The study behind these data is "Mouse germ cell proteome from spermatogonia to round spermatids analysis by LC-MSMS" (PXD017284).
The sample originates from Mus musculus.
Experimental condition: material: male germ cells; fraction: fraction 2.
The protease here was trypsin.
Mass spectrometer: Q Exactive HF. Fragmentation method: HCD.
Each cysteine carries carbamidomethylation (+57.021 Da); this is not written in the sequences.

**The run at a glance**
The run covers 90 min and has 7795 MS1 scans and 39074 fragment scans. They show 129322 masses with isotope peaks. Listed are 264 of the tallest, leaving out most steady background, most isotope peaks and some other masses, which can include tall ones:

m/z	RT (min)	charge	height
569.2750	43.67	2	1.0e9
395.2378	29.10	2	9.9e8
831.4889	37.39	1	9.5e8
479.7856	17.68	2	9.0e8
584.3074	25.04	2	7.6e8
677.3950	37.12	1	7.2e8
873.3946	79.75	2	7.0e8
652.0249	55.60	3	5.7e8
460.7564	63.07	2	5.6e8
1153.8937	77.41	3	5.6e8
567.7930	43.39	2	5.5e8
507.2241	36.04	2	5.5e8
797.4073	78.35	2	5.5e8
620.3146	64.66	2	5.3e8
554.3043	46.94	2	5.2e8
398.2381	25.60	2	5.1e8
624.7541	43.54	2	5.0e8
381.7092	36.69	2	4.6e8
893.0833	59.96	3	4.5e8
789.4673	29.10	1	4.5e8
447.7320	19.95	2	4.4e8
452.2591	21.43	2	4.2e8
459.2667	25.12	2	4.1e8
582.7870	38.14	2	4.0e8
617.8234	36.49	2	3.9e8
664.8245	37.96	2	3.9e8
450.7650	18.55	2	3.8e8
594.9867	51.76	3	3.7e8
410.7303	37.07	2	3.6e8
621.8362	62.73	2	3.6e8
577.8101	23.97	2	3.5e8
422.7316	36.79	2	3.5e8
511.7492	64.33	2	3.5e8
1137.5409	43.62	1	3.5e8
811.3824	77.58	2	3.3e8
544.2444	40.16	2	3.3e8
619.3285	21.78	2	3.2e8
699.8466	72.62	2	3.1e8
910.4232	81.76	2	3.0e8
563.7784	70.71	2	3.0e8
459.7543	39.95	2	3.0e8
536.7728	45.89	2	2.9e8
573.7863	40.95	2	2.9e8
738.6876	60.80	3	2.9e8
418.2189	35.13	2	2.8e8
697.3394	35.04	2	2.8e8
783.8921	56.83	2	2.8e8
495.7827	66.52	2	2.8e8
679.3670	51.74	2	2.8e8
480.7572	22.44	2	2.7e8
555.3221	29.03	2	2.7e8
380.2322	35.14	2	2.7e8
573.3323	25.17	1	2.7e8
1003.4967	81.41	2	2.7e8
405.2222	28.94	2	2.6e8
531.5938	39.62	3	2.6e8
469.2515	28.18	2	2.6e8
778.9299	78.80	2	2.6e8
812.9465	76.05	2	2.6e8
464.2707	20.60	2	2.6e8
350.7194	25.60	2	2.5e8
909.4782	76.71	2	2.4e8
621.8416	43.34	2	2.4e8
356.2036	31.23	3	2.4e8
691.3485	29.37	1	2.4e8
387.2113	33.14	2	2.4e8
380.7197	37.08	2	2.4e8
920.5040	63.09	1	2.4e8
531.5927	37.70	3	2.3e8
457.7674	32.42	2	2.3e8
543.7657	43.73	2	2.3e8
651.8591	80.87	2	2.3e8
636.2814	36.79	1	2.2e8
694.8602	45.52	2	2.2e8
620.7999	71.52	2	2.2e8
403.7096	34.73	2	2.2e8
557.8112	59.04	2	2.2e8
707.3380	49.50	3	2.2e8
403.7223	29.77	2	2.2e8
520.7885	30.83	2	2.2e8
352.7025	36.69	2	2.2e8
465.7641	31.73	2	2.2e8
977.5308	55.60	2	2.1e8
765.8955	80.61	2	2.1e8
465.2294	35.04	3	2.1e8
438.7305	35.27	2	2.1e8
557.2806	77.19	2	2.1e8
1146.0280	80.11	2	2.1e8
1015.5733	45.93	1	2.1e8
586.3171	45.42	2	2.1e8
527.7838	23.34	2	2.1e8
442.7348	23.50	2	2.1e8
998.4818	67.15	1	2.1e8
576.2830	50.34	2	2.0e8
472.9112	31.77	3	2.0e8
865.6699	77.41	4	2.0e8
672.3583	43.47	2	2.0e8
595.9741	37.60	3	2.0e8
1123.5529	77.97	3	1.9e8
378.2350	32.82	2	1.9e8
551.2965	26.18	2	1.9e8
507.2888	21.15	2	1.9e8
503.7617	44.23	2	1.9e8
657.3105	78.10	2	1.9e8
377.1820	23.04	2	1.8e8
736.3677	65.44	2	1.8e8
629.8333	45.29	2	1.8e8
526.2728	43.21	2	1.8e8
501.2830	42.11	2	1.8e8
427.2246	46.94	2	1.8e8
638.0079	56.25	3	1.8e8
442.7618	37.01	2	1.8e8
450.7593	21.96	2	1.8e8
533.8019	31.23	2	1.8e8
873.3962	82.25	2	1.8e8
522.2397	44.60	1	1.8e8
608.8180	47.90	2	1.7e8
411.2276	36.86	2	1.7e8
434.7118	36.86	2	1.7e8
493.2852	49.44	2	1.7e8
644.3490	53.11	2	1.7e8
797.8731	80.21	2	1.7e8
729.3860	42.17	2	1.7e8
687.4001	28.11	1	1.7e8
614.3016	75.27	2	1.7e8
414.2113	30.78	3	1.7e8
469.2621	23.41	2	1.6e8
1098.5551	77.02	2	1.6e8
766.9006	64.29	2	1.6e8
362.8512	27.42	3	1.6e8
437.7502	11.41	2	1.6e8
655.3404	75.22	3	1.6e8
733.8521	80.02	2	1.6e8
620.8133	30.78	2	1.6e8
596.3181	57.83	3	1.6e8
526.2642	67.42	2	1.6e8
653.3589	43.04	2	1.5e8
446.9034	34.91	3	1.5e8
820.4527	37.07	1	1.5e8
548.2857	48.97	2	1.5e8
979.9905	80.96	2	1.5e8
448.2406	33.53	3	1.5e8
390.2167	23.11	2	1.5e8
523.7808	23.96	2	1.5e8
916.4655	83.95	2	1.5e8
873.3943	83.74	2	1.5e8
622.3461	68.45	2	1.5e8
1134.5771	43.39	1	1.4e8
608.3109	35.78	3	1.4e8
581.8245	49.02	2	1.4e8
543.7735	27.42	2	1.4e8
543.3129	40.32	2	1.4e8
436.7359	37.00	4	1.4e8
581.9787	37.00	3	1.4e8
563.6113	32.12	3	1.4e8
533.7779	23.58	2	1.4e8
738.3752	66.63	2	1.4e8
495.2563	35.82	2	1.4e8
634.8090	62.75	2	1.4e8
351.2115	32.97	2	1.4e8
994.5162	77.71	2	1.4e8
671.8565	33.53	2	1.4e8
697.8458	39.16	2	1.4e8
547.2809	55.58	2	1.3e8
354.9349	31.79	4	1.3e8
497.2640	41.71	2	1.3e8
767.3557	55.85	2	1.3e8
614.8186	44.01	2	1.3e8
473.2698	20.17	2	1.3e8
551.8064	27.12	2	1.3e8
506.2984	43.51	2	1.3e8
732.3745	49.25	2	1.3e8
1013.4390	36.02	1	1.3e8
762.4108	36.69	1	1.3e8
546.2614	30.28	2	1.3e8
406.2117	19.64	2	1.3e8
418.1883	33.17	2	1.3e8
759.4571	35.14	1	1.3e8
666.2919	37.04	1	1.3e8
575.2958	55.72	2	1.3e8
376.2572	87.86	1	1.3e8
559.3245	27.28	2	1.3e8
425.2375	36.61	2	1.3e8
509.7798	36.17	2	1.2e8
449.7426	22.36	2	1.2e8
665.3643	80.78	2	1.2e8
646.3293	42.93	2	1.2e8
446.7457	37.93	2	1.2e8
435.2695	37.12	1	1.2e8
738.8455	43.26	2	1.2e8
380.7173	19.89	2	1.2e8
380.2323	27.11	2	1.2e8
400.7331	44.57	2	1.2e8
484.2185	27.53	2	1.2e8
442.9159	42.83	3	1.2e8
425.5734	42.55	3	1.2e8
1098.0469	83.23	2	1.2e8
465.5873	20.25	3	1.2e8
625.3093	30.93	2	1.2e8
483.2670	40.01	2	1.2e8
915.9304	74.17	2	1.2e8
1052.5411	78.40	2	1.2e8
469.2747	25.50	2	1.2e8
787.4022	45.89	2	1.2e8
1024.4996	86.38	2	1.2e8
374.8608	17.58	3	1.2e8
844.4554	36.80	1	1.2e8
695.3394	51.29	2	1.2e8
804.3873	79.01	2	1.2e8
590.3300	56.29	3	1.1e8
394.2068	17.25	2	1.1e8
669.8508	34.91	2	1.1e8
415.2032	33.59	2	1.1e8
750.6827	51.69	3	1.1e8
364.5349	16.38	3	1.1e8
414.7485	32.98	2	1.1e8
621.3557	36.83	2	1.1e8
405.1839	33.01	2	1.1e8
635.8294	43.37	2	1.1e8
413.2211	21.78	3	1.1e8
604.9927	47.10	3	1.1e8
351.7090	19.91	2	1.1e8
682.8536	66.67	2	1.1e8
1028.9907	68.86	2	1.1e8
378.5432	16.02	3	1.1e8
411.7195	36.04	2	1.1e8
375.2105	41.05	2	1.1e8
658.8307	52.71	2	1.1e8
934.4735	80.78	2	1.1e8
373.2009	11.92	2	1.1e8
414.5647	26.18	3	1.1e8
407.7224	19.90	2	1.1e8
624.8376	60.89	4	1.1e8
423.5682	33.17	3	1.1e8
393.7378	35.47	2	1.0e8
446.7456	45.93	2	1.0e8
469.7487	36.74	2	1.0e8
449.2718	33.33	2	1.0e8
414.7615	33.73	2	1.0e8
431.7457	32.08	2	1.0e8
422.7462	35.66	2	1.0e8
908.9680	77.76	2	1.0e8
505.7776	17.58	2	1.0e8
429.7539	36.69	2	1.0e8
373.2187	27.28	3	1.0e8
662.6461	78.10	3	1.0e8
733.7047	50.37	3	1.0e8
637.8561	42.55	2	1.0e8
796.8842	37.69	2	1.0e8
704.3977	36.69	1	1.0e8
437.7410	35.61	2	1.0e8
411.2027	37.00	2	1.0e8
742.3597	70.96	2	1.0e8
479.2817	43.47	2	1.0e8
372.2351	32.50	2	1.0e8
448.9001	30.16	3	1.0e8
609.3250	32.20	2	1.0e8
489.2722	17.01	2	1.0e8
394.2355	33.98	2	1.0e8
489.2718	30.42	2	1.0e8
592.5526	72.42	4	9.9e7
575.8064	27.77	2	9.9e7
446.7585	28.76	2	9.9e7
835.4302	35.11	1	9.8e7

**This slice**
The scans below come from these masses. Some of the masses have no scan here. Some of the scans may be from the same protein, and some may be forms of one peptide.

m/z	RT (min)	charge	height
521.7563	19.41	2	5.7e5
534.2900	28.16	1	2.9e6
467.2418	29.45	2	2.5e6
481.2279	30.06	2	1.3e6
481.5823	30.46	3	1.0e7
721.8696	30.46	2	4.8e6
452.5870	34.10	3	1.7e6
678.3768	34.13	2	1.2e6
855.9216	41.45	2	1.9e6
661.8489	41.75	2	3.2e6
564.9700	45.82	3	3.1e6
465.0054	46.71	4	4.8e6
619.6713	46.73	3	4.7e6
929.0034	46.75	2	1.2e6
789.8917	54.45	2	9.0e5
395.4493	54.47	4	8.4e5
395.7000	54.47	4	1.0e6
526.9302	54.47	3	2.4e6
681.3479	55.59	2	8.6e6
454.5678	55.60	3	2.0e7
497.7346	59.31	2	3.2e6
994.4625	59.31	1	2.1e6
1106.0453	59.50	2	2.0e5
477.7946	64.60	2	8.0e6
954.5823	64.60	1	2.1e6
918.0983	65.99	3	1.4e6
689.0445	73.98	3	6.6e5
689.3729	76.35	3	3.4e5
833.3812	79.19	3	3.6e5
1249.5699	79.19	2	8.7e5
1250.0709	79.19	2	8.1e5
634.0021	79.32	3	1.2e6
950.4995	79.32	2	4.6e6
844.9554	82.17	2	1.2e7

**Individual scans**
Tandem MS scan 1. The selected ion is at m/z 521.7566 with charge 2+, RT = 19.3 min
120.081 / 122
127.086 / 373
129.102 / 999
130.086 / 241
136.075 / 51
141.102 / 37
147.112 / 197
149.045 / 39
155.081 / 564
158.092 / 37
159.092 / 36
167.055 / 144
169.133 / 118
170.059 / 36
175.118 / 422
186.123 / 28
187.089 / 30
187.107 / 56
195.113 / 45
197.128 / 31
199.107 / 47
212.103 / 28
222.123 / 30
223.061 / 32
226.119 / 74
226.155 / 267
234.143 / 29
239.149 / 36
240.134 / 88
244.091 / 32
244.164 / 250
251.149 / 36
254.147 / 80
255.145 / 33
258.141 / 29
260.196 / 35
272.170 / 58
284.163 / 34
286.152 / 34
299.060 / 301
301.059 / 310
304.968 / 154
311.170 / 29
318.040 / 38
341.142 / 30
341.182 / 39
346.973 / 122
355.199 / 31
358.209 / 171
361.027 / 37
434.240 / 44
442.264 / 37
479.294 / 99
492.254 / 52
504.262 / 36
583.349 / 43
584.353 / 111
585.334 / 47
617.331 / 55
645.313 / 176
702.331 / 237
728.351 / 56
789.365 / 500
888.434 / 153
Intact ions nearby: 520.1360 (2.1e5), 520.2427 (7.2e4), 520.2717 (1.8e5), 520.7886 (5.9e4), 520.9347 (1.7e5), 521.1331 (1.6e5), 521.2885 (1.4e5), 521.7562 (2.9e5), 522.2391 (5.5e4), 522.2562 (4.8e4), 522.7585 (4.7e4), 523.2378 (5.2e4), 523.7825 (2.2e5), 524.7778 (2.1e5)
Putative peptide: GPVSGPCAAAR
Chance of being right: 99%
From: Phosphatidylinositol 3,4,5-trisphosphate-dependent Rac exchanger 1 protein (Prex1, Q69ZK0)
Annotated peaks: 175.12 = y1; 645.31 = y6; 702.33 = y7; 789.37 = y8; 888.43 = y9; 155.08 = b2; 254.15 = b3; 341.18 = b4; 158.09 = y1-17; 127.09 = a2; 226.16 = a3

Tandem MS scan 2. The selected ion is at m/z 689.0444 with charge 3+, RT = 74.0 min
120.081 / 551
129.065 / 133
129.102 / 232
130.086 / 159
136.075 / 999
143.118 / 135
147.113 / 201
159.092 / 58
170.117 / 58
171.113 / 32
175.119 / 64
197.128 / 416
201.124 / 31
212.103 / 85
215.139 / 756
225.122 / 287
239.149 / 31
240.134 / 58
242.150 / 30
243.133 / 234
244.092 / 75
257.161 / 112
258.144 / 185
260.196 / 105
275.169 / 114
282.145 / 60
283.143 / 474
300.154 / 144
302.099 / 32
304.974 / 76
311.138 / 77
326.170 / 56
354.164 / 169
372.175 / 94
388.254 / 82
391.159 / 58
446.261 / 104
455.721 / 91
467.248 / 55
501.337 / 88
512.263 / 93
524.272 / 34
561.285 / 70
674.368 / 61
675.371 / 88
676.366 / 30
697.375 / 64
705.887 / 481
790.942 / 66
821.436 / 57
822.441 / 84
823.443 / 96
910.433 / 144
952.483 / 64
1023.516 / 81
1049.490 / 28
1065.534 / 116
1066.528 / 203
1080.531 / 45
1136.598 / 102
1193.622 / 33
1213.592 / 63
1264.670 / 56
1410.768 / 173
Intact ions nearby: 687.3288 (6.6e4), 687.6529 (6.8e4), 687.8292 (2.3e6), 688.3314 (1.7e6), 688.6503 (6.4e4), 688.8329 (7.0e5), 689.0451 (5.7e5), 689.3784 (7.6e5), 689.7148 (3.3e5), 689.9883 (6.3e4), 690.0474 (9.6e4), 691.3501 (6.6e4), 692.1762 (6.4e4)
Putative peptide: EIEIGIPNAQDRLDILQK
Chance of being right: 90%
From: ATPase family gene 2 protein homolog A (Afg2a, Q3UMC0)
Annotated peaks: 147.11 = y1; 275.17 = y2; 388.25 = y3; 501.34 = y4; 1410.77 = y12; 705.89 = y12^2; 790.94 = y14^2; 243.13 = b2; 372.18 = b3; 129.10 = y1-18; 130.09 = y1-17; 257.16 = y2-18; 258.14 = y2-17; 697.38 = y12-17^2; 225.12 = b2-18; 354.16 = b3-18; 467.25 = b4-18; 524.27 = b5-18; 215.14 = a2; 282.15 = internal EIG-18; 300.15 = internal EIG
Likely also present: YFNEFLDGELK, 2+, precursor 687.83. Ions: 260.20 = y2; 311.14 = b2; 446.26 = y4; 561.29 = y5; 674.37 = y6; 821.44 = y7

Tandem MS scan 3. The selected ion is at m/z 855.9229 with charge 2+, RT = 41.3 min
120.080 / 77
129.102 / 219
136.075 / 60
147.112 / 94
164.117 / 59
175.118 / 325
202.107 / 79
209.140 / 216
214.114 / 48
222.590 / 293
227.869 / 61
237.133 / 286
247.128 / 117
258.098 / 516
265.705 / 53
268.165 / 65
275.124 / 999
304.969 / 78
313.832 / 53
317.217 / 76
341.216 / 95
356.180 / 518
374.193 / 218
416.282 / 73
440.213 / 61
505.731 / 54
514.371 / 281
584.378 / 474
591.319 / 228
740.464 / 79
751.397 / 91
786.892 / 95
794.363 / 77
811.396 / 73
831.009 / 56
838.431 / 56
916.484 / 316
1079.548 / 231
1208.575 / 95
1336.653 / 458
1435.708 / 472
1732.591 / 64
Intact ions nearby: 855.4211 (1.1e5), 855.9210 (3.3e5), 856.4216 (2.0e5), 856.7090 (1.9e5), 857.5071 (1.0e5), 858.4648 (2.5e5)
Putative peptide: HHVQEYPVEFPATR isolated at M+1
Chance of being right: 99%
From: DNA (cytosine-5)-methyltransferase 3B (Dnmt3b, O88509)
Annotated peaks: 175.12 = y1; 591.32 = y5; 916.48 = y8; 1079.55 = y9; 1208.58 = y10; 1336.65 = y11; 1435.71 = y12; 786.89 = y13^2; 275.12 = b2; 374.19 = b3; 794.36 = b6; 356.18 = b3-18; 247.13 = a2; 209.14 = internal HV-28; 237.13 = internal HV; 120.08 = immonium F; 136.08 = immonium Y

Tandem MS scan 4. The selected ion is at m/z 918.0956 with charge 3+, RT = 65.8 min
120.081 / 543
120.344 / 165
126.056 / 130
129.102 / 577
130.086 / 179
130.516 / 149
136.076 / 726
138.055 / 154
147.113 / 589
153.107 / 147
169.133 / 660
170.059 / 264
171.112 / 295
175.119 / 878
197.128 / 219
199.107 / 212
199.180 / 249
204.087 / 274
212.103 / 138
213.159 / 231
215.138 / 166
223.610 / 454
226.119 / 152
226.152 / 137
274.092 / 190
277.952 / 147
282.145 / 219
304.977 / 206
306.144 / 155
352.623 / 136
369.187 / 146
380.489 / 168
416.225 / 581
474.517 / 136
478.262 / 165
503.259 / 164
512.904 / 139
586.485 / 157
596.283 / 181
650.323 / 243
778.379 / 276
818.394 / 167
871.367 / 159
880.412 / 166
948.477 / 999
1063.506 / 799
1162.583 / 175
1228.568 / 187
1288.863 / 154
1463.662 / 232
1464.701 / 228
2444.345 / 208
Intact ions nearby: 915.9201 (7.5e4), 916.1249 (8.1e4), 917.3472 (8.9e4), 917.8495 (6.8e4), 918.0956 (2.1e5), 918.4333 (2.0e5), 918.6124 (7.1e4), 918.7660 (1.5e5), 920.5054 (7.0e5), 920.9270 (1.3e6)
Putative peptide: VPTTASYVFDAHDGEVN(deam)AVQFSPGSR
Chance of being right: 90%
From: Autophagy-related protein 16-1 (Atg16l1, Q8C0J2)
Annotated peaks: 175.12 = y1; 416.23 = y4; 503.26 = y5; 650.32 = y6; 778.38 = y7; 948.48 = y9; 1063.51 = y10; 1162.58 = y11; 1463.66 = y14; 197.13 = b2; 169.13 = a2; 171.11 = internal AV; 199.11 = internal PT; 120.08 = immonium F; 136.08 = immonium Y

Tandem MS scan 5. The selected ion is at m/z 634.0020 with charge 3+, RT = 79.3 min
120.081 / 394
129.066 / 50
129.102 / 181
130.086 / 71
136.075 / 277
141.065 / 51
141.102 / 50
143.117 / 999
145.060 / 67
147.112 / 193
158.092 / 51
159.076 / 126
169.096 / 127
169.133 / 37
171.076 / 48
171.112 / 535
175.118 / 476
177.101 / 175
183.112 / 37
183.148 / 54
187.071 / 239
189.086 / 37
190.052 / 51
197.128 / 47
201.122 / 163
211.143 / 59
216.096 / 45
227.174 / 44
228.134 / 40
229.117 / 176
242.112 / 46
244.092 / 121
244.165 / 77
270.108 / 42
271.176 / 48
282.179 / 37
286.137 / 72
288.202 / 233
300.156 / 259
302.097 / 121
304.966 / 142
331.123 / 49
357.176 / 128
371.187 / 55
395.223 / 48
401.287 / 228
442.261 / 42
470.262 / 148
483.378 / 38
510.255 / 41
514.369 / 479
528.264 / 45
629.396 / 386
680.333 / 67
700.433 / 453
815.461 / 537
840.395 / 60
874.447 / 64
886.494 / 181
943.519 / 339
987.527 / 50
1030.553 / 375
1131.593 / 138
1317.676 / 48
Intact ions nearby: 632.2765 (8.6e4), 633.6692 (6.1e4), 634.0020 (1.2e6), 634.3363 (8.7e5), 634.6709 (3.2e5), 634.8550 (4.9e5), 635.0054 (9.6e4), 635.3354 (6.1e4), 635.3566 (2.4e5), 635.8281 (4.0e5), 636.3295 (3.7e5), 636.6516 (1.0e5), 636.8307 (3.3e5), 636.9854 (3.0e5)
Putative peptide: AVEGLLDATSGADADLLLR
Chance of being right: 99%
From: CCR4-NOT transcription complex subunit 1 (Cnot1, Q6ZQ08)
Annotated peaks: 175.12 = y1; 288.20 = y2; 401.29 = y3; 514.37 = y4; 629.40 = y5; 700.43 = y6; 815.46 = y7; 886.49 = y8; 943.52 = y9; 1030.55 = y10; 1131.59 = y11; 171.11 = b2; 300.16 = b3; 357.18 = b4; 470.26 = b5; 158.09 = y1-17; 271.18 = y2-17; 143.12 = a2; 129.07 = internal GA; 145.06 = internal SG; 159.08 = internal EG-28; 171.08 = internal TS-18; 187.07 = internal EG; 189.09 = internal TS; 201.12 = internal VE-28; 216.10 = internal SGA; 227.17 = internal LL; 229.12 = internal VE; 244.09 = internal GAD; 286.14 = internal VEG; 302.10 = internal DAD; 331.12 = internal SGAD

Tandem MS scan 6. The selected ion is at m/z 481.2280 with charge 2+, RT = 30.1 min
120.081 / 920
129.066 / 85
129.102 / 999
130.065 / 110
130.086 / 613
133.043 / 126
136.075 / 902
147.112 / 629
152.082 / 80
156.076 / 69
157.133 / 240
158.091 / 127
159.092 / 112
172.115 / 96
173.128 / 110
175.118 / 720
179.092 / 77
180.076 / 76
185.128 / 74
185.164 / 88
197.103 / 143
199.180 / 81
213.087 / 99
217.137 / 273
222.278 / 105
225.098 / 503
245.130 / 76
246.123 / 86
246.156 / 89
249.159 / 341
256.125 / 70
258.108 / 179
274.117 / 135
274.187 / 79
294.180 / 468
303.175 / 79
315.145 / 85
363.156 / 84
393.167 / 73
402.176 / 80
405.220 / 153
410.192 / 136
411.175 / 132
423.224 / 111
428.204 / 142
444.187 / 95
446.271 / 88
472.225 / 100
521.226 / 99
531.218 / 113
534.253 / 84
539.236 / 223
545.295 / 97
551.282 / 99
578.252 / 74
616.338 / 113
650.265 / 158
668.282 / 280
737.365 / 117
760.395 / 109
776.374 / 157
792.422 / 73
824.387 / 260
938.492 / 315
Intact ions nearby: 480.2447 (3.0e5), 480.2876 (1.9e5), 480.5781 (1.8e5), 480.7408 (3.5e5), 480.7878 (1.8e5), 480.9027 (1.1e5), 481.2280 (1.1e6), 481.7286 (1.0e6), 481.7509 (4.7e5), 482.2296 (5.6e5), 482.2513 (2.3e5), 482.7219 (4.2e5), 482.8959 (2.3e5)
Putative peptide: HSWQEFK
Chance of being right: 99%
From: Phosphatidylinositol 3,4,5-trisphosphate-dependent Rac exchanger 1 protein (Prex1, Q69ZK0)
Annotated peaks: 147.11 = y1; 294.18 = y2; 423.22 = y3; 551.28 = y4; 737.37 = y5; 824.39 = y6; 225.10 = b2; 411.18 = b3; 539.24 = b4; 668.28 = b5; 129.10 = y1-18; 130.09 = y1-17; 534.25 = y4-17; 393.17 = b3-18; 521.23 = b4-18; 650.27 = b5-18; 197.10 = a2; 472.23 = prec-18^2; 246.12 = internal SW-28; 258.11 = internal QE; 274.12 = internal SW; 315.15 = internal WQ; 402.18 = internal SWQ; 444.19 = internal WQE; 531.22 = internal SWQE; 120.08 = immonium F; 159.09 = immonium W

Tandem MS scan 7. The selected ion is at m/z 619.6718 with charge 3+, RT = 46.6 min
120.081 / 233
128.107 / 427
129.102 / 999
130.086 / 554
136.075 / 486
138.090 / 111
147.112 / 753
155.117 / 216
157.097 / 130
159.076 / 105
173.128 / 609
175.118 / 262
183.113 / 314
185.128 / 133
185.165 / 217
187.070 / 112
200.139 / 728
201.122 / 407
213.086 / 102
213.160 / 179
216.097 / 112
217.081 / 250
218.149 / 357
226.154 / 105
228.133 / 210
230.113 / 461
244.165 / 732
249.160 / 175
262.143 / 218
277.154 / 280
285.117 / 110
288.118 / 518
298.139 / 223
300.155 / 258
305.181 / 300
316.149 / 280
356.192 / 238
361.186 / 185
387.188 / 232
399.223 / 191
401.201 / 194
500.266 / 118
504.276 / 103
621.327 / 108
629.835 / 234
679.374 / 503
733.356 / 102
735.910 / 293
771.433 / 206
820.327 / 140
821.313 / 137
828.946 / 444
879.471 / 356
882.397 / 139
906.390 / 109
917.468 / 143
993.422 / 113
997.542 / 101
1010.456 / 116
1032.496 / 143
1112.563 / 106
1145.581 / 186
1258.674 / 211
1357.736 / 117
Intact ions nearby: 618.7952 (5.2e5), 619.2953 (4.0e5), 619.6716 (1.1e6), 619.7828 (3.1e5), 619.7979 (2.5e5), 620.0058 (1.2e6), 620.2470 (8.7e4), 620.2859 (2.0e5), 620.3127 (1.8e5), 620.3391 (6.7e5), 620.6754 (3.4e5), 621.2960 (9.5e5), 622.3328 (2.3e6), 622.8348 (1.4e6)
Putative peptide: VTDAIVLLDREQGGKDK
Chance of being right: 99%
From: Uridine 5'-monophosphate synthase (Umps, P13439)
Annotated peaks: 147.11 = y1; 262.14 = y2; 504.28 = y5; 917.47 = y8; 1032.50 = y9; 1145.58 = y10; 1258.67 = y11; 629.84 = y11^2; 1357.74 = y12; 679.37 = y12^2; 735.91 = y13^2; 771.43 = y14^2; 828.95 = y15^2; 879.47 = y16^2; 201.12 = b2; 316.15 = b3; 387.19 = b4; 500.27 = b5; 129.10 = y1-18; 130.09 = y1-17; 621.33 = y11-17^2; 183.11 = b2-18; 298.14 = b3-18; 173.13 = a2; 288.12 = internal TDA; 300.16 = internal DAI; 399.22 = internal DAIV; 401.20 = internal TDAI

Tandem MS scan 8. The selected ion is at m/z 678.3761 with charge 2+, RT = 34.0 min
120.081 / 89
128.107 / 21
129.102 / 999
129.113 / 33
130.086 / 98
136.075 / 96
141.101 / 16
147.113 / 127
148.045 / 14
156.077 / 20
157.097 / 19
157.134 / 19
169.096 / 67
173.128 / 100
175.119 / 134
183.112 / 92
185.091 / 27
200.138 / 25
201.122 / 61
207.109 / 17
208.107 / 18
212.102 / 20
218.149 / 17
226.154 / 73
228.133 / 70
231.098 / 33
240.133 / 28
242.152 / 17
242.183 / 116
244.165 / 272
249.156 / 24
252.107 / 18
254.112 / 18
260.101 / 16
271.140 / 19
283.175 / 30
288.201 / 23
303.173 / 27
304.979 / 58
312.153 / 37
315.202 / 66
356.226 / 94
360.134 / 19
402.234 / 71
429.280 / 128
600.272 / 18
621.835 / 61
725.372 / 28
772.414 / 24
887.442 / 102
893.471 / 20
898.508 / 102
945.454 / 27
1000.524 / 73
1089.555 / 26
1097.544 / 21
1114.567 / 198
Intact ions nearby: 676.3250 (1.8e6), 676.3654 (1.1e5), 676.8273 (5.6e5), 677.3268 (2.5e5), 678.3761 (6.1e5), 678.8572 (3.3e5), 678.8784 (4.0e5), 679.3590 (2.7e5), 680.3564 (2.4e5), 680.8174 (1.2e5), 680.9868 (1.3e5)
Putative peptide: LKNLDEQLSAPK
Chance of being right: 99%
From: CCR4-NOT transcription complex subunit 1 (Cnot1, Q6ZQ08)
Annotated peaks: 147.11 = y1; 244.17 = y2; 315.20 = y3; 402.23 = y4; 772.41 = y7; 887.44 = y8; 1000.52 = y9; 1114.57 = y10; 621.84 = y11^2; 242.18 = b2; 356.23 = b3; 129.10 = y1-18; 130.09 = y1-17; 226.15 = y2-18; 1097.54 = y10-17

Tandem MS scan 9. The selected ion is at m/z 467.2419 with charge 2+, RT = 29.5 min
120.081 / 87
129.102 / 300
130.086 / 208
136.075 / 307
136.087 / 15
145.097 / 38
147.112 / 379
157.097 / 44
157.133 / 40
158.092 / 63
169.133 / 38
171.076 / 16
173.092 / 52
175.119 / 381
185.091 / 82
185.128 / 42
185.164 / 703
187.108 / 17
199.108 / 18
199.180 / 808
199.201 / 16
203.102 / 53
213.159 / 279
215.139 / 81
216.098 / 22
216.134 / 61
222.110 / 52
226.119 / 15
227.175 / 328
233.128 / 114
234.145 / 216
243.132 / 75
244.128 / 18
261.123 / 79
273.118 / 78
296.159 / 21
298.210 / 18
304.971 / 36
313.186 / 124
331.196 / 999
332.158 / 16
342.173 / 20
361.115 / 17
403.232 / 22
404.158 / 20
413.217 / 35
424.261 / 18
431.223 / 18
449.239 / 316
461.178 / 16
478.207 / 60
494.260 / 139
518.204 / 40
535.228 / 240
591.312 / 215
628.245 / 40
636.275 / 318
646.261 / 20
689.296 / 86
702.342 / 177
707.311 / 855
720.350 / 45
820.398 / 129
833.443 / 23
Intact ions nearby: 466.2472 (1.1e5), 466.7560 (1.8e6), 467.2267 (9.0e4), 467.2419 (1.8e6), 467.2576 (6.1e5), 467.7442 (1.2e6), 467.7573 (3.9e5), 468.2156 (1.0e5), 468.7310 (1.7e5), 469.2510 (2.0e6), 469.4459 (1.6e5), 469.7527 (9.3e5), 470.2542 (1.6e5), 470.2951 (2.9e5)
Putative peptide: LLATGGMDR
Chance of being right: 99%
From: Autophagy-related protein 16-1 (Atg16l1, Q8C0J2)
Annotated peaks: 175.12 = y1; 478.21 = y4; 535.23 = y5; 636.28 = y6; 707.31 = y7; 820.40 = y8; 227.18 = b2; 298.21 = b3; 158.09 = y1-17; 273.12 = y2-17; 404.16 = y3-17; 461.18 = y4-17; 518.20 = y5-17; 689.30 = y7-18; 199.18 = a2; 216.10 = internal TGG; 361.12 = internal GGMD

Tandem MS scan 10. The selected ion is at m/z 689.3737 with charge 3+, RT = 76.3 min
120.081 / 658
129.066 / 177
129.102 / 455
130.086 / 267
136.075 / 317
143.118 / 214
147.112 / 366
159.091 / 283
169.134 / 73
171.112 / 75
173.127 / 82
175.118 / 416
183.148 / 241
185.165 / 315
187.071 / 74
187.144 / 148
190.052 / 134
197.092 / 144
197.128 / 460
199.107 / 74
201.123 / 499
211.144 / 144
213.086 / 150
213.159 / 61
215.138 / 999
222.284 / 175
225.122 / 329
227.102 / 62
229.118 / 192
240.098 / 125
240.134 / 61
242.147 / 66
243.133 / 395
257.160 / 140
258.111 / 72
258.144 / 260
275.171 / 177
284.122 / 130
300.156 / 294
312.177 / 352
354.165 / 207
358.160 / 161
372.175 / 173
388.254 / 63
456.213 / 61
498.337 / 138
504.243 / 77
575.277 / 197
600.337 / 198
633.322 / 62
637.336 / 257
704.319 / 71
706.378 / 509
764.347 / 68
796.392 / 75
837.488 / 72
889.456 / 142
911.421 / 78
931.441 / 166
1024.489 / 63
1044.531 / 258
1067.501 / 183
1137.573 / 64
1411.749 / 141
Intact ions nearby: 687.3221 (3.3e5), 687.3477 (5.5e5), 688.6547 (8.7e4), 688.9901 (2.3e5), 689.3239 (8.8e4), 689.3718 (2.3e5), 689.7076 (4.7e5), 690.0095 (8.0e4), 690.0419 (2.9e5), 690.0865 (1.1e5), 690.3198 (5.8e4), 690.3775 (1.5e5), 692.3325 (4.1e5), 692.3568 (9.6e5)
Relative to scan 2, this peptide measures about 0.99 Da heavier. The peaks in common include that scan's b2, b3, y1, y2 and y3. Shifted by that mass, divided by the ion's charge: that scan's y12 to 1411.75, y12^2 to 706.38.
Putative peptide: EIEIGIPN(deam)AQDRLDILQK
Chance of being right: 90%
From: ATPase family gene 2 protein homolog A (Afg2a, Q3UMC0)
Annotated peaks: 147.11 = y1; 275.17 = y2; 388.25 = y3; 600.34 = y10^2; 1411.75 = y12; 706.38 = y12^2; 243.13 = b2; 372.18 = b3; 129.10 = y1-18; 130.09 = y1-17; 257.16 = y2-18; 258.14 = y2-17; 225.12 = b2-18; 354.17 = b3-18; 215.14 = a2; 284.12 = internal PN(deam)A; 300.16 = internal EIG

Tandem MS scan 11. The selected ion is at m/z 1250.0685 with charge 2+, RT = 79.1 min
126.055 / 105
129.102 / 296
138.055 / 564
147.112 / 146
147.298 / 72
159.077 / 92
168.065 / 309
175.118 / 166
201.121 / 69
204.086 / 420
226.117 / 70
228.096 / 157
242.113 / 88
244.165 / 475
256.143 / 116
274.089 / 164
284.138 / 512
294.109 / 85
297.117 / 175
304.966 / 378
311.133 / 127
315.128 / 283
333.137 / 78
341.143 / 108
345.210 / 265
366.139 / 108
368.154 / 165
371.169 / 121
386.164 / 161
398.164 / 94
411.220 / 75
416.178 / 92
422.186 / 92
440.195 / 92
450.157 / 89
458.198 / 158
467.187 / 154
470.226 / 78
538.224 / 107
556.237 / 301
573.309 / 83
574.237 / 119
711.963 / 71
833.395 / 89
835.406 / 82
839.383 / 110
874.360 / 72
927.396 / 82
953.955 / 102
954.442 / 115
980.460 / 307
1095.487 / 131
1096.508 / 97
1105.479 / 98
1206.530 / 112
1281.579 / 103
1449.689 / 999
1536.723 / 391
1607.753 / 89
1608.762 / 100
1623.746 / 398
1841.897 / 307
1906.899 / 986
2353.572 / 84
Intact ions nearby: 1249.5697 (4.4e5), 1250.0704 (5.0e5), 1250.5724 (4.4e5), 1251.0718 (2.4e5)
Putative peptide: ASSSASTPWSSPASVDFMEEVTPK isolated at M+1
Chance of being right: 99%
From: DNA (cytosine-5)-methyltransferase 3B (Dnmt3b, O88509)
Annotated peaks: 147.11 = y1; 244.17 = y2; 345.21 = y3; 833.40 = y7; 980.46 = y8; 1095.49 = y9; 1281.58 = y11; 1449.69 = y13; 1536.72 = y14; 1623.75 = y15; 1906.90 = y17; 953.96 = y17^2; 159.08 = b2; 333.14 = b4; 129.10 = y1-18; 228.10 = b3-18; 315.13 = b4-18; 386.16 = b5-18; 574.24 = b7-18; 201.12 = internal VT; 256.14 = internal PW-28; 284.14 = internal PW; 371.17 = internal PWS; 458.20 = internal PWSS; 470.23 = internal PASVD

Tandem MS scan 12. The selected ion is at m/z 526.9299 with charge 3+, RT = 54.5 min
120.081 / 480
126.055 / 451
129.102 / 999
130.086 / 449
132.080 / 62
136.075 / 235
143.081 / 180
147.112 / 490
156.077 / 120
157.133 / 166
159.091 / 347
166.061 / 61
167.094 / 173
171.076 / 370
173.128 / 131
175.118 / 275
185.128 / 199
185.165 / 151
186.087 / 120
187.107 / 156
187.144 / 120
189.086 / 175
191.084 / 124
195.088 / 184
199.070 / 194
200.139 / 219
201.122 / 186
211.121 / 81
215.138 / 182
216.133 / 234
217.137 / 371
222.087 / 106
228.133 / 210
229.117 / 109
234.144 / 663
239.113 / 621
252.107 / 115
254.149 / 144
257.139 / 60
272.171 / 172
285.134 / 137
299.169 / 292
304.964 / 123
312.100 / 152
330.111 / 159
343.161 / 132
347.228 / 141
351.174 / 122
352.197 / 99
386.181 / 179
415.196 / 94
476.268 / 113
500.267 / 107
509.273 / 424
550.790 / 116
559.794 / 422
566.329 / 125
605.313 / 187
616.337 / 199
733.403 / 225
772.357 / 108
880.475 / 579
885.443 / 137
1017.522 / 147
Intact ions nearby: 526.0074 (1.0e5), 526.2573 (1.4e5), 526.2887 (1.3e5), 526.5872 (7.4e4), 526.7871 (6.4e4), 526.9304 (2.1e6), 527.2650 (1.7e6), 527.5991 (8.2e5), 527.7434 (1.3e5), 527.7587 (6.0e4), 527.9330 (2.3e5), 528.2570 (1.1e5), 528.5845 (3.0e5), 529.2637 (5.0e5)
Putative peptide: ESMITHFKEEISK
Chance of being right: 99%
From: Tax1-binding protein 1 homolog (Tax1bp1, Q3UKC1)
Annotated peaks: 147.11 = y1; 234.14 = y2; 347.23 = y3; 476.27 = y4; 605.31 = y5; 733.40 = y6; 880.48 = y7; 509.27 = y8^2; 559.79 = y9^2; 616.34 = y10^2; 129.10 = y1-18; 130.09 = y1-17; 216.13 = y2-18; 500.27 = y8-18^2; 550.79 = y9-18^2; 199.07 = b2-18; 330.11 = b3-18; 189.09 = a2; 352.20 = internal ITH; 386.18 = internal THF; 120.08 = immonium F

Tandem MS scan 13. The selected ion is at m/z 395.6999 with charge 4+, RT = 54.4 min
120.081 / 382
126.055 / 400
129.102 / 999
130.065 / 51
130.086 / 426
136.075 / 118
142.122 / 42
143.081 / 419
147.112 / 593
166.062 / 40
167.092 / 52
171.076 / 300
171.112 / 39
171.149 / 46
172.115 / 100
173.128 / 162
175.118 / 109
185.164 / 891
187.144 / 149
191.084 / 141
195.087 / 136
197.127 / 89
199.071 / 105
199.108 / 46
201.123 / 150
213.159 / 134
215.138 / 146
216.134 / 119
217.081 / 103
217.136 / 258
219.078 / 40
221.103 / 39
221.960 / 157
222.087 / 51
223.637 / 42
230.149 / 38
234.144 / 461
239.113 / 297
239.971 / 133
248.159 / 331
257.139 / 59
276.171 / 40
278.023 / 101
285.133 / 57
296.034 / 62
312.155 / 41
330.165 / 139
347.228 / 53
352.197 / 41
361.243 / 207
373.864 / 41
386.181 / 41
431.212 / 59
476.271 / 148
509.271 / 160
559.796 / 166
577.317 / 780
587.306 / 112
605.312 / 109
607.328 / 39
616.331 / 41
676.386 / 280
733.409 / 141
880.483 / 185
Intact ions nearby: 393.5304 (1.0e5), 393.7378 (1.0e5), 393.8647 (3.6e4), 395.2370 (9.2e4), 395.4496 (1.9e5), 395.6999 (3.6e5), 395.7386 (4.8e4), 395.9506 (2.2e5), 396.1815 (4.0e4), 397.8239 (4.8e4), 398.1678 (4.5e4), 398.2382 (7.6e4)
Putative peptide: ESMITHFKEEISK isolated at M+1
Chance of being right: 99%
From: Tax1-binding protein 1 homolog (Tax1bp1, Q3UKC1)
Annotated peaks: 147.11 = y1; 234.14 = y2; 347.23 = y3; 476.27 = y4; 605.31 = y5; 733.41 = y6; 880.48 = y7; 509.27 = y8^2; 559.80 = y9^2; 616.33 = y10^2; 217.08 = b2; 129.10 = y1-18; 130.09 = y1-17; 216.13 = y2-18; 587.31 = y5-18; 607.33 = y10-18^2; 199.07 = b2-18; 312.16 = internal EIS-18; 330.17 = internal EIS; 352.20 = internal ITH; 386.18 = internal THF; 120.08 = immonium F

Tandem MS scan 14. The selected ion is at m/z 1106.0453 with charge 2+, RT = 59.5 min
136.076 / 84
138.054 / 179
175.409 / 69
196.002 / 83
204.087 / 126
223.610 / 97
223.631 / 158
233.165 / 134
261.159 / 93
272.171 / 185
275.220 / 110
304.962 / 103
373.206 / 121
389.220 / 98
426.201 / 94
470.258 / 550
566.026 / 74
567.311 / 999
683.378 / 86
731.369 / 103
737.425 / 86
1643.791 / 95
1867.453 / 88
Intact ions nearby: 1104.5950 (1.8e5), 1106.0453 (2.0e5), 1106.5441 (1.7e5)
Putative peptide: FIQENVFSAANHN(deam)GLPPPEK isolated at M+1
Chance of being right: 80%
Lower-ranked matches: FIQENVFSAAN(deam)HNGLPPPEK isolated at M+1 [10%]
From: Uridine 5'-monophosphate synthase (Umps, P13439)
Annotated peaks, assuming the first: 373.21 = y3; 470.26 = y4; 567.31 = y5; 737.43 = y7; 261.16 = b2; 389.22 = b3; 731.37 = b6; 1643.79 = b15; 233.17 = a2

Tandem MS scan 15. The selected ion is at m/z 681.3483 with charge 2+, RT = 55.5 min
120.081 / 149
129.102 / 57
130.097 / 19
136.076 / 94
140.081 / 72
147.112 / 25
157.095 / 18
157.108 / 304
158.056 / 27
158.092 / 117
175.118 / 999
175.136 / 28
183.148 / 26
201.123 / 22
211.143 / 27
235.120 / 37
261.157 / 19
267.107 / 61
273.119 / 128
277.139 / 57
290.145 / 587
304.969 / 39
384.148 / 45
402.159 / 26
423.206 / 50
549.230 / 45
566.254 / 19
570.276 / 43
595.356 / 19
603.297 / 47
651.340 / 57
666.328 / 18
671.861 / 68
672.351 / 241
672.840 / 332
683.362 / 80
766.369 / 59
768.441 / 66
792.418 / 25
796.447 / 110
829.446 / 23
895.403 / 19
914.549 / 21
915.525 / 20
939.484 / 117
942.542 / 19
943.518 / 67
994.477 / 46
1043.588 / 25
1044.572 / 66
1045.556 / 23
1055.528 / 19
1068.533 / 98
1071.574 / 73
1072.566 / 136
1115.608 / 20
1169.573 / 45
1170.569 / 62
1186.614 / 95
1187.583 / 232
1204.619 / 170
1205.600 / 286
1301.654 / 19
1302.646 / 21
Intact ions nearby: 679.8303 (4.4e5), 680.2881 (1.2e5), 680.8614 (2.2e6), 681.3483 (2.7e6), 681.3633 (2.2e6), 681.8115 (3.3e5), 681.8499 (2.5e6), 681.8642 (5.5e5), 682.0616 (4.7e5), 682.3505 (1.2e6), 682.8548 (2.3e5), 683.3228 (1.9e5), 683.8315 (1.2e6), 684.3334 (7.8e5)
Putative peptide: RHEFLIFEDR
Chance of being right: 99%
From: Uridine 5'-monophosphate synthase (Umps, P13439)
Annotated peaks: 175.12 = y1; 290.15 = y2; 566.25 = y4; 792.42 = y6; 939.48 = y7; 1068.53 = y8; 1205.60 = y9; 603.30 = y9^2; 423.21 = b3; 570.28 = b4; 683.36 = b5; 796.45 = b6; 943.52 = b7; 1072.57 = b8; 1187.58 = b9; 157.11 = y1-18; 158.09 = y1-17; 273.12 = y2-17; 402.16 = y3-17; 549.23 = y4-17; 277.14 = b2-17; 666.33 = b5-17; 1055.53 = b8-17; 1169.57 = b9-18; 1170.57 = b9-17; 672.35 = prec-18^2; 672.84 = prec-17^2; 261.16 = internal FL; 267.11 = internal HE; 120.08 = immonium F
Likely also present: RPIVEFSLEDR, 2+, precursor 680.86. Ions: 595.36 = b5; 766.37 = y6; 942.54 = b8; 994.48 = y8; 1071.57 = b9; 1186.61 = b10; 1204.62 = y10

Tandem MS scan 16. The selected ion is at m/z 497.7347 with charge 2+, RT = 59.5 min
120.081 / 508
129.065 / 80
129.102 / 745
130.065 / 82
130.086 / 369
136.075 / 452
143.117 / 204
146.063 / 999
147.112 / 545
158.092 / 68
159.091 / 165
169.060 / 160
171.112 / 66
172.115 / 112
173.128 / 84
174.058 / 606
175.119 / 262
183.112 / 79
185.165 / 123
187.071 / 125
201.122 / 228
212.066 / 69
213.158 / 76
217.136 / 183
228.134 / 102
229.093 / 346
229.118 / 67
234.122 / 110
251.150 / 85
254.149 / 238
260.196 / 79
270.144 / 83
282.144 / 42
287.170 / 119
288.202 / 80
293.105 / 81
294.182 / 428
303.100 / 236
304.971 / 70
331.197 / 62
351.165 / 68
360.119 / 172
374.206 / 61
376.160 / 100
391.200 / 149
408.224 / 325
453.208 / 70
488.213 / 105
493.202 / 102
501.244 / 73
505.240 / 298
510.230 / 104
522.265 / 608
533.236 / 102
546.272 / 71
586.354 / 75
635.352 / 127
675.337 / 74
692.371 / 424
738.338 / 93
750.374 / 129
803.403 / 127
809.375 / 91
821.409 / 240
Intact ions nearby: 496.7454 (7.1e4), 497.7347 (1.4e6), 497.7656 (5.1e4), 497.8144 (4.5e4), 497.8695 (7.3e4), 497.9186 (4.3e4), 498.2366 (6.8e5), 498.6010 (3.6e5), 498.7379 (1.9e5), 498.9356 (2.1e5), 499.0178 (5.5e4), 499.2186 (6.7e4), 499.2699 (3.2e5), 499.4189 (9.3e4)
Putative peptide: (ac)-MEGINNFK
Chance of being right: 99%
From: Lymphokine-activated killer T-cell-originated protein kinase (Pbk, Q9JJ78)
Annotated peaks: 147.11 = y1; 294.18 = y2; 408.22 = y3; 522.27 = y4; 635.35 = y5; 692.37 = y6; 821.41 = y7; 174.06 = b1; 303.10 = b2; 360.12 = b3; 129.10 = y1-18; 130.09 = y1-17; 391.20 = y3-17; 505.24 = y4-17; 675.34 = y6-17; 803.40 = y7-18; 146.06 = a1; 143.12 = internal GI-28; 169.06 = internal EG-18; 171.11 = internal GI; 187.07 = internal EG; 228.13 = internal IN; 229.09 = internal NN; 376.16 = internal NNF; 120.08 = immonium F

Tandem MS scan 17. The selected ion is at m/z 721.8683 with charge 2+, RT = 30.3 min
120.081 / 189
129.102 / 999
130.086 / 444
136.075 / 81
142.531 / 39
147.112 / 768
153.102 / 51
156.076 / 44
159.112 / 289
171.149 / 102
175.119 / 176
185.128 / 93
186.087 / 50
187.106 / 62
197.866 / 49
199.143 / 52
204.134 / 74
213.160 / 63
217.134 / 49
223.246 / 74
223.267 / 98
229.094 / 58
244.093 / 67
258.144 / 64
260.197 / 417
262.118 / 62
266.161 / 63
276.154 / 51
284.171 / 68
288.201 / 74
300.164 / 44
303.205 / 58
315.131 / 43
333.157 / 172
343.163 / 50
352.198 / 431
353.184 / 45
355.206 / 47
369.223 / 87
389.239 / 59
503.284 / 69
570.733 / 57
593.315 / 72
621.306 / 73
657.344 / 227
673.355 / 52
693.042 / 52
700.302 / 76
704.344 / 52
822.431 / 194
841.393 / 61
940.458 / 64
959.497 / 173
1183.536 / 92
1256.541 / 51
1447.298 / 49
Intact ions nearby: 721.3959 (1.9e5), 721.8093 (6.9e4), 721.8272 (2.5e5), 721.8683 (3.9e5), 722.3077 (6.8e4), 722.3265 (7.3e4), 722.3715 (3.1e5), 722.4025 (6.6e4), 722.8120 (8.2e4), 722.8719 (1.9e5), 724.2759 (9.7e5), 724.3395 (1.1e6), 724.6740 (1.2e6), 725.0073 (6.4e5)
Putative peptide: LANNAHGYVGADLK
Chance of being right: 99%
From: ATPase family gene 2 protein homolog A (Afg2a, Q3UMC0)
Annotated peaks: 147.11 = y1; 260.20 = y2; 503.28 = y5; 822.43 = y8; 959.50 = y9; 185.13 = b2; 621.31 = b6; 841.39 = b8; 940.46 = b9; 1183.54 = b12; 129.10 = y1-18; 130.09 = y1-17; 593.32 = a6; 244.09 = internal GAD; 343.16 = internal VGAD; 136.08 = immonium Y

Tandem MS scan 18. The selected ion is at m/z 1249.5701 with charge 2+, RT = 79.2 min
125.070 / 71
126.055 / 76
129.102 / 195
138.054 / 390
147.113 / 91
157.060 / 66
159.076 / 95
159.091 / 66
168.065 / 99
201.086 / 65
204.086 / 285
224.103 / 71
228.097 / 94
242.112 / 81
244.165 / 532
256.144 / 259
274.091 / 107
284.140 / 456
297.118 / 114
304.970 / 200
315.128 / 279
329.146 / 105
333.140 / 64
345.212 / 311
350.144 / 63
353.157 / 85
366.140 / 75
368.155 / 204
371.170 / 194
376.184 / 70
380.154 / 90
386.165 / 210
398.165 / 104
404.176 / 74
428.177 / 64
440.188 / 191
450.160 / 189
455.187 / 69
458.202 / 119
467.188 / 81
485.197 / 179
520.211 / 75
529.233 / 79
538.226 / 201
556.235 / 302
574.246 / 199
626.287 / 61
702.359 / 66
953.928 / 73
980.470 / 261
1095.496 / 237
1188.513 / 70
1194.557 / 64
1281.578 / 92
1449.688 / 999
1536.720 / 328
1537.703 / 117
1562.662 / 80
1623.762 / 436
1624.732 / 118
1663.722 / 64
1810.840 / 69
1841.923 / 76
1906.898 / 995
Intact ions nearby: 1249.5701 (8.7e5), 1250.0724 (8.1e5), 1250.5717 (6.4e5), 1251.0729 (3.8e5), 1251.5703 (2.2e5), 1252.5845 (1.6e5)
Putative peptide: ASSSASTPWSSPASVDFMEEVTPK
Chance of being right: 99%
From: DNA (cytosine-5)-methyltransferase 3B (Dnmt3b, O88509)
Annotated peaks: 147.11 = y1; 244.17 = y2; 345.21 = y3; 702.36 = y6; 980.47 = y8; 1095.50 = y9; 1194.56 = y10; 1449.69 = y13; 1536.72 = y14; 1623.76 = y15; 1906.90 = y17; 159.08 = b2; 333.14 = b4; 404.18 = b5; 129.10 = y1-18; 228.10 = b3-18; 315.13 = b4-18; 386.17 = b5-18; 574.25 = b7-18; 376.18 = a5; 256.14 = internal PW-28; 284.14 = internal PW; 353.16 = internal PWS-18; 371.17 = internal PWS; 458.20 = internal PWSS; 626.29 = internal PWSSPA; 159.09 = immonium W

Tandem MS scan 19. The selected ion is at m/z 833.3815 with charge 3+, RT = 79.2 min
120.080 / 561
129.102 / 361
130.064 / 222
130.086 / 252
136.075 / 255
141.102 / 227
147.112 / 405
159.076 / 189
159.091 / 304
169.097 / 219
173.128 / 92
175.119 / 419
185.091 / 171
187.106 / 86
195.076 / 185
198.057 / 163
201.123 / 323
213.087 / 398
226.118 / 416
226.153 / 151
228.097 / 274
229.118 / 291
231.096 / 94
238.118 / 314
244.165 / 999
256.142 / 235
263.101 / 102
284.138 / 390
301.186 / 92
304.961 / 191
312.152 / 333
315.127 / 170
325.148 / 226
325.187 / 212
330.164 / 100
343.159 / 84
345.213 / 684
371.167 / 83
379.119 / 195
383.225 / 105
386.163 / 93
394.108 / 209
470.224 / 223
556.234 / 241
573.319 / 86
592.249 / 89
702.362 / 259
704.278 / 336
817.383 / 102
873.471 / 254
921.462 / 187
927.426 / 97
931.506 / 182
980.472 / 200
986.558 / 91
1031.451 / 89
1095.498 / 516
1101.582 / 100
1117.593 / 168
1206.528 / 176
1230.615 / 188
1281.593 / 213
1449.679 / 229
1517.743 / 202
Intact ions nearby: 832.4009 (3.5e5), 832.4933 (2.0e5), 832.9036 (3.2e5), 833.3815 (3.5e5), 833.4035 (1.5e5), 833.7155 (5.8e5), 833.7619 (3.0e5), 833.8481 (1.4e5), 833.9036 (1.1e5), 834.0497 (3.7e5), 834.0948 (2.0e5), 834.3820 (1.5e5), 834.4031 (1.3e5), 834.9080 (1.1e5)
Same neutral mass as scan 18, at another charge and at about the same time. The peaks in common include scan 18's b2, y1, y2, y3, y6, y8, y9 and y13.
Putative peptide: ASSSASTPWSSPASVDFMEEVTPK
Chance of being right: 90%
From: DNA (cytosine-5)-methyltransferase 3B (Dnmt3b, O88509)
Annotated peaks: 147.11 = y1; 244.17 = y2; 345.21 = y3; 573.32 = y5; 702.36 = y6; 980.47 = y8; 1095.50 = y9; 1281.59 = y11; 1449.68 = y13; 159.08 = b2; 592.25 = b7; 129.10 = y1-18; 130.09 = y1-17; 226.15 = y2-18; 228.10 = b3-18; 315.13 = b4-18; 386.16 = b5-18; 1031.45 = b11-18; 312.15 = internal EVT-18; 330.16 = internal EVT; 343.16 = internal SSPA; 371.17 = internal PWS; 470.22 = internal PASVD; 120.08 = immonium F; 159.09 = immonium W

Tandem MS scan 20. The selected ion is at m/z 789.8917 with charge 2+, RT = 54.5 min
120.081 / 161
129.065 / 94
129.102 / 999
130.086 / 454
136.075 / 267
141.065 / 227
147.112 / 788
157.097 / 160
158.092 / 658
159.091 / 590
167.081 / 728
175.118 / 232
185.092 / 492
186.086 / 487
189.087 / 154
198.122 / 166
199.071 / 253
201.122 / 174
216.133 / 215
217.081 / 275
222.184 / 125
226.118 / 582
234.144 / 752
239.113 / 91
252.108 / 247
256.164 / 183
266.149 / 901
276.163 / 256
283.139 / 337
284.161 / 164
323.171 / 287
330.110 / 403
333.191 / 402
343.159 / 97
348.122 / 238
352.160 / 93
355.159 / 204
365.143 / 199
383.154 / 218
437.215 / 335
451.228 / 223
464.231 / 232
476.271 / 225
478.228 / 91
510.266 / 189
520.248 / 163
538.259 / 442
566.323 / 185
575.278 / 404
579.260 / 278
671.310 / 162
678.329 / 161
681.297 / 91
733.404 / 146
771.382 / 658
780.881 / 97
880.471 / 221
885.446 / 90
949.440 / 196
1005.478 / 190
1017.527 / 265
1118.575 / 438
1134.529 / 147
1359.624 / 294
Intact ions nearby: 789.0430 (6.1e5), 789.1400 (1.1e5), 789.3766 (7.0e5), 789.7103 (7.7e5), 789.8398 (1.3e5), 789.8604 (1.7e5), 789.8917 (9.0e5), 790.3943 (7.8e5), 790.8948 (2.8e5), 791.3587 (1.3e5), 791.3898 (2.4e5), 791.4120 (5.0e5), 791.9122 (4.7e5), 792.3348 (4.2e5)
The same neutral mass as scan 12, at another charge and at about the same time. Recurring here: that scan's y1, y2, y4, y6 and y7.
Putative peptide: ESMITHFKEEISK
Chance of being right: 99%
From: Tax1-binding protein 1 homolog (Tax1bp1, Q3UKC1)
Annotated peaks: 147.11 = y1; 234.14 = y2; 476.27 = y4; 733.40 = y6; 880.47 = y7; 1017.53 = y8; 1118.58 = y9; 217.08 = b2; 348.12 = b3; 129.10 = y1-18; 130.09 = y1-17; 216.13 = y2-18; 199.07 = b2-18; 330.11 = b3-18; 681.30 = b6-18; 189.09 = a2; 780.88 = prec-18^2; 120.08 = immonium F
Likely also present: NAPSVPPQNTPQEAQQVDMWK, 3+, precursor 789.04. Ions: 186.09 = b2; 283.14 = b3; 333.19 = y2; 464.23 = y3; 579.26 = y4; 678.33 = y5; 1005.48 = y8; 1359.62 = y11

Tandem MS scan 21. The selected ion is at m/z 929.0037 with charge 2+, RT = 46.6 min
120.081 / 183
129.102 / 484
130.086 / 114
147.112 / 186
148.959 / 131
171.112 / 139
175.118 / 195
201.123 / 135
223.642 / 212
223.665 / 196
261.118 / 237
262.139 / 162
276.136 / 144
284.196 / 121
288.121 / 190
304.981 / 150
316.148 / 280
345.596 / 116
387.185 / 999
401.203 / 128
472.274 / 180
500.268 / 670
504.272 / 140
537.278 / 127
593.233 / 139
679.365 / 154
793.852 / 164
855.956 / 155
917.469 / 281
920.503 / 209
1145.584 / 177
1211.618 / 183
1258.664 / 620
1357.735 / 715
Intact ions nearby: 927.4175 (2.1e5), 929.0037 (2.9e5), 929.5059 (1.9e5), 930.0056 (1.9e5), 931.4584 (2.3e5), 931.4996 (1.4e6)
Same neutral mass as scan 7, at another charge and at about the same time. Recurring here: that scan's y1, y2, y5, y8, y10, y11, y12 and y12^2.
Putative peptide: VTDAIVLLDREQGGKDK
Chance of being right: 99%
From: Uridine 5'-monophosphate synthase (Umps, P13439)
Annotated peaks: 147.11 = y1; 262.14 = y2; 504.27 = y5; 917.47 = y8; 1145.58 = y10; 1258.66 = y11; 1357.74 = y12; 679.37 = y12^2; 201.12 = b2; 316.15 = b3; 387.19 = b4; 500.27 = b5; 855.96 = b16^2; 129.10 = y1-18; 130.09 = y1-17; 472.27 = a5; 284.20 = internal AIV; 401.20 = internal TDAI

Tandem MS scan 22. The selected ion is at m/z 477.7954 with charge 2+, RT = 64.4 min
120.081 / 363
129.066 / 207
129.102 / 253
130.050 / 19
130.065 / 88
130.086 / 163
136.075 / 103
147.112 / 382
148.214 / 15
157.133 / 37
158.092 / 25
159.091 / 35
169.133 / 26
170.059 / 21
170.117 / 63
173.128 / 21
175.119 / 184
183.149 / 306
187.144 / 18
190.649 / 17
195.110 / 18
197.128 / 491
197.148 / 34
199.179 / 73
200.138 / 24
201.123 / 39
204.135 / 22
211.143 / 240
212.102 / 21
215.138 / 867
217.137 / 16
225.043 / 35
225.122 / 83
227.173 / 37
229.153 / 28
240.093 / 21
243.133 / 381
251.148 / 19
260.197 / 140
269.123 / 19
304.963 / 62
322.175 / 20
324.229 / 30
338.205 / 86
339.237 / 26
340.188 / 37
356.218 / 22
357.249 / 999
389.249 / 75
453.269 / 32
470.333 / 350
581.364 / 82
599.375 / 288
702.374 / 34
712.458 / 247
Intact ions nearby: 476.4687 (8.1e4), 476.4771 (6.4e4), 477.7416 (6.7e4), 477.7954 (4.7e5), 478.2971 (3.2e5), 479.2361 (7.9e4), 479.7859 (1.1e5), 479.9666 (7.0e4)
Putative peptide: EIIELPLK
Chance of being right: 99%
From: ATPase family gene 2 protein homolog A (Afg2a, Q3UMC0)
Annotated peaks: 147.11 = y1; 260.20 = y2; 357.25 = y3; 470.33 = y4; 599.38 = y5; 712.46 = y6; 243.13 = b2; 356.22 = b3; 129.10 = y1-18; 130.09 = y1-17; 339.24 = y3-18; 581.36 = y5-18; 225.12 = b2-18; 338.21 = b3-18; 215.14 = a2; 183.15 = internal LP-28; 199.18 = internal II-28; 211.14 = internal LP; 227.17 = internal II; 322.18 = internal ELP-18; 324.23 = internal LPL; 340.19 = internal ELP; 453.27 = internal IELP

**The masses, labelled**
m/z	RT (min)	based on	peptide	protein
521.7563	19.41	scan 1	GPVSGPCAAAR	Prex1
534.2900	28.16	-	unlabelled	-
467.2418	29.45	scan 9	LLATGGMDR	Atg16l1
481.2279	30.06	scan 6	HSWQEFK	Prex1
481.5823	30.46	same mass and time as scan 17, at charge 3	LANNAHGYVGADLK	Afg2a
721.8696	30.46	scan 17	LANNAHGYVGADLK	Afg2a
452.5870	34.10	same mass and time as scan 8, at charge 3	LKNLDEQLSAPK	Cnot1
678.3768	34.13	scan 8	LKNLDEQLSAPK	Cnot1
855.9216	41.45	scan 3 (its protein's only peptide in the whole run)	HHVQEYPVEFPATR isolated at M+1	Dnmt3b (rests on one peptide)
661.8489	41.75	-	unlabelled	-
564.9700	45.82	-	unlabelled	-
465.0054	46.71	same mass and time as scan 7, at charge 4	VTDAIVLLDREQGGKDK	Umps
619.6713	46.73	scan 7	VTDAIVLLDREQGGKDK	Umps
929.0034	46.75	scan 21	VTDAIVLLDREQGGKDK	Umps
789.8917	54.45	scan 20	ESMITHFKEEISK	Tax1bp1
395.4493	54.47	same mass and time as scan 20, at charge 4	ESMITHFKEEISK	Tax1bp1
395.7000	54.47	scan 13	ESMITHFKEEISK isolated at M+1	Tax1bp1
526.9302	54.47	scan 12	ESMITHFKEEISK	Tax1bp1
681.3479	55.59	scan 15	RHEFLIFEDR	Umps
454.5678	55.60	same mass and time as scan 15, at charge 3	RHEFLIFEDR	Umps
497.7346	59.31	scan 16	(ac)-MEGINNFK	Pbk
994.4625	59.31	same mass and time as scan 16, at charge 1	(ac)-MEGINNFK	Pbk
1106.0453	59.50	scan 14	FIQENVFSAANHN(deam)GLPPPEK isolated at M+1 (uncertain)	Umps
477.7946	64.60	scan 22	EIIELPLK	Afg2a
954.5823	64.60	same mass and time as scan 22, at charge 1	EIIELPLK	Afg2a
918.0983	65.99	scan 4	VPTTASYVFDAHDGEVN(deam)AVQFSPGSR	Atg16l1
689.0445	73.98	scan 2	EIEIGIPNAQDRLDILQK	Afg2a
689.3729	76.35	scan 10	EIEIGIPN(deam)AQDRLDILQK	Afg2a
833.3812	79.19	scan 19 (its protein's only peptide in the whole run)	ASSSASTPWSSPASVDFMEEVTPK	Dnmt3b (rests on one peptide)
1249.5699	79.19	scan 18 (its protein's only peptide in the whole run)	ASSSASTPWSSPASVDFMEEVTPK	Dnmt3b (rests on one peptide)
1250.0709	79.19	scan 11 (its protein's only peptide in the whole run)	ASSSASTPWSSPASVDFMEEVTPK isolated at M+1	Dnmt3b (rests on one peptide)
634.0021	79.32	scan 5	AVEGLLDATSGADADLLLR	Cnot1
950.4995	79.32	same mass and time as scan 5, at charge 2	AVEGLLDATSGADADLLLR	Cnot1
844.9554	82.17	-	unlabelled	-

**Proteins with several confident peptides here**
- Scans 1 and 6: 2 peptides of Phosphatidylinositol 3,4,5-trisphosphate-dependent Rac exchanger 1 protein (Prex1, Q69ZK0). These scans cover residues 26-36 and 1246-1252 of its 1650 residues.
- Scans 2, 10, 17 and 22: 3 peptides of ATPase family gene 2 protein homolog A (Afg2a, Q3UMC0). These scans cover residues 367-374, 518-535 and 552-565 of its 893 residues.
- Scans 3, 11, 18 and 19: 2 peptides of DNA (cytosine-5)-methyltransferase 3B (Dnmt3b, O88509). These scans cover residues 147-160 and 166-189 of its 859 residues.
- Scans 4 and 9: 2 peptides of Autophagy-related protein 16-1 (Atg16l1, Q8C0J2). These scans cover residues 310-344 of its 607 residues.
- Scans 5 and 8: 2 peptides of CCR4-NOT transcription complex subunit 1 (Cnot1, Q6ZQ08). These scans cover residues 1308-1319 and 1664-1682 of its 2375 residues.
- Scans 7, 14, 15 and 21: 3 peptides of Uridine 5'-monophosphate synthase (Umps, P13439). These scans cover residues 146-162, 200-219 and 304-313 of its 481 residues.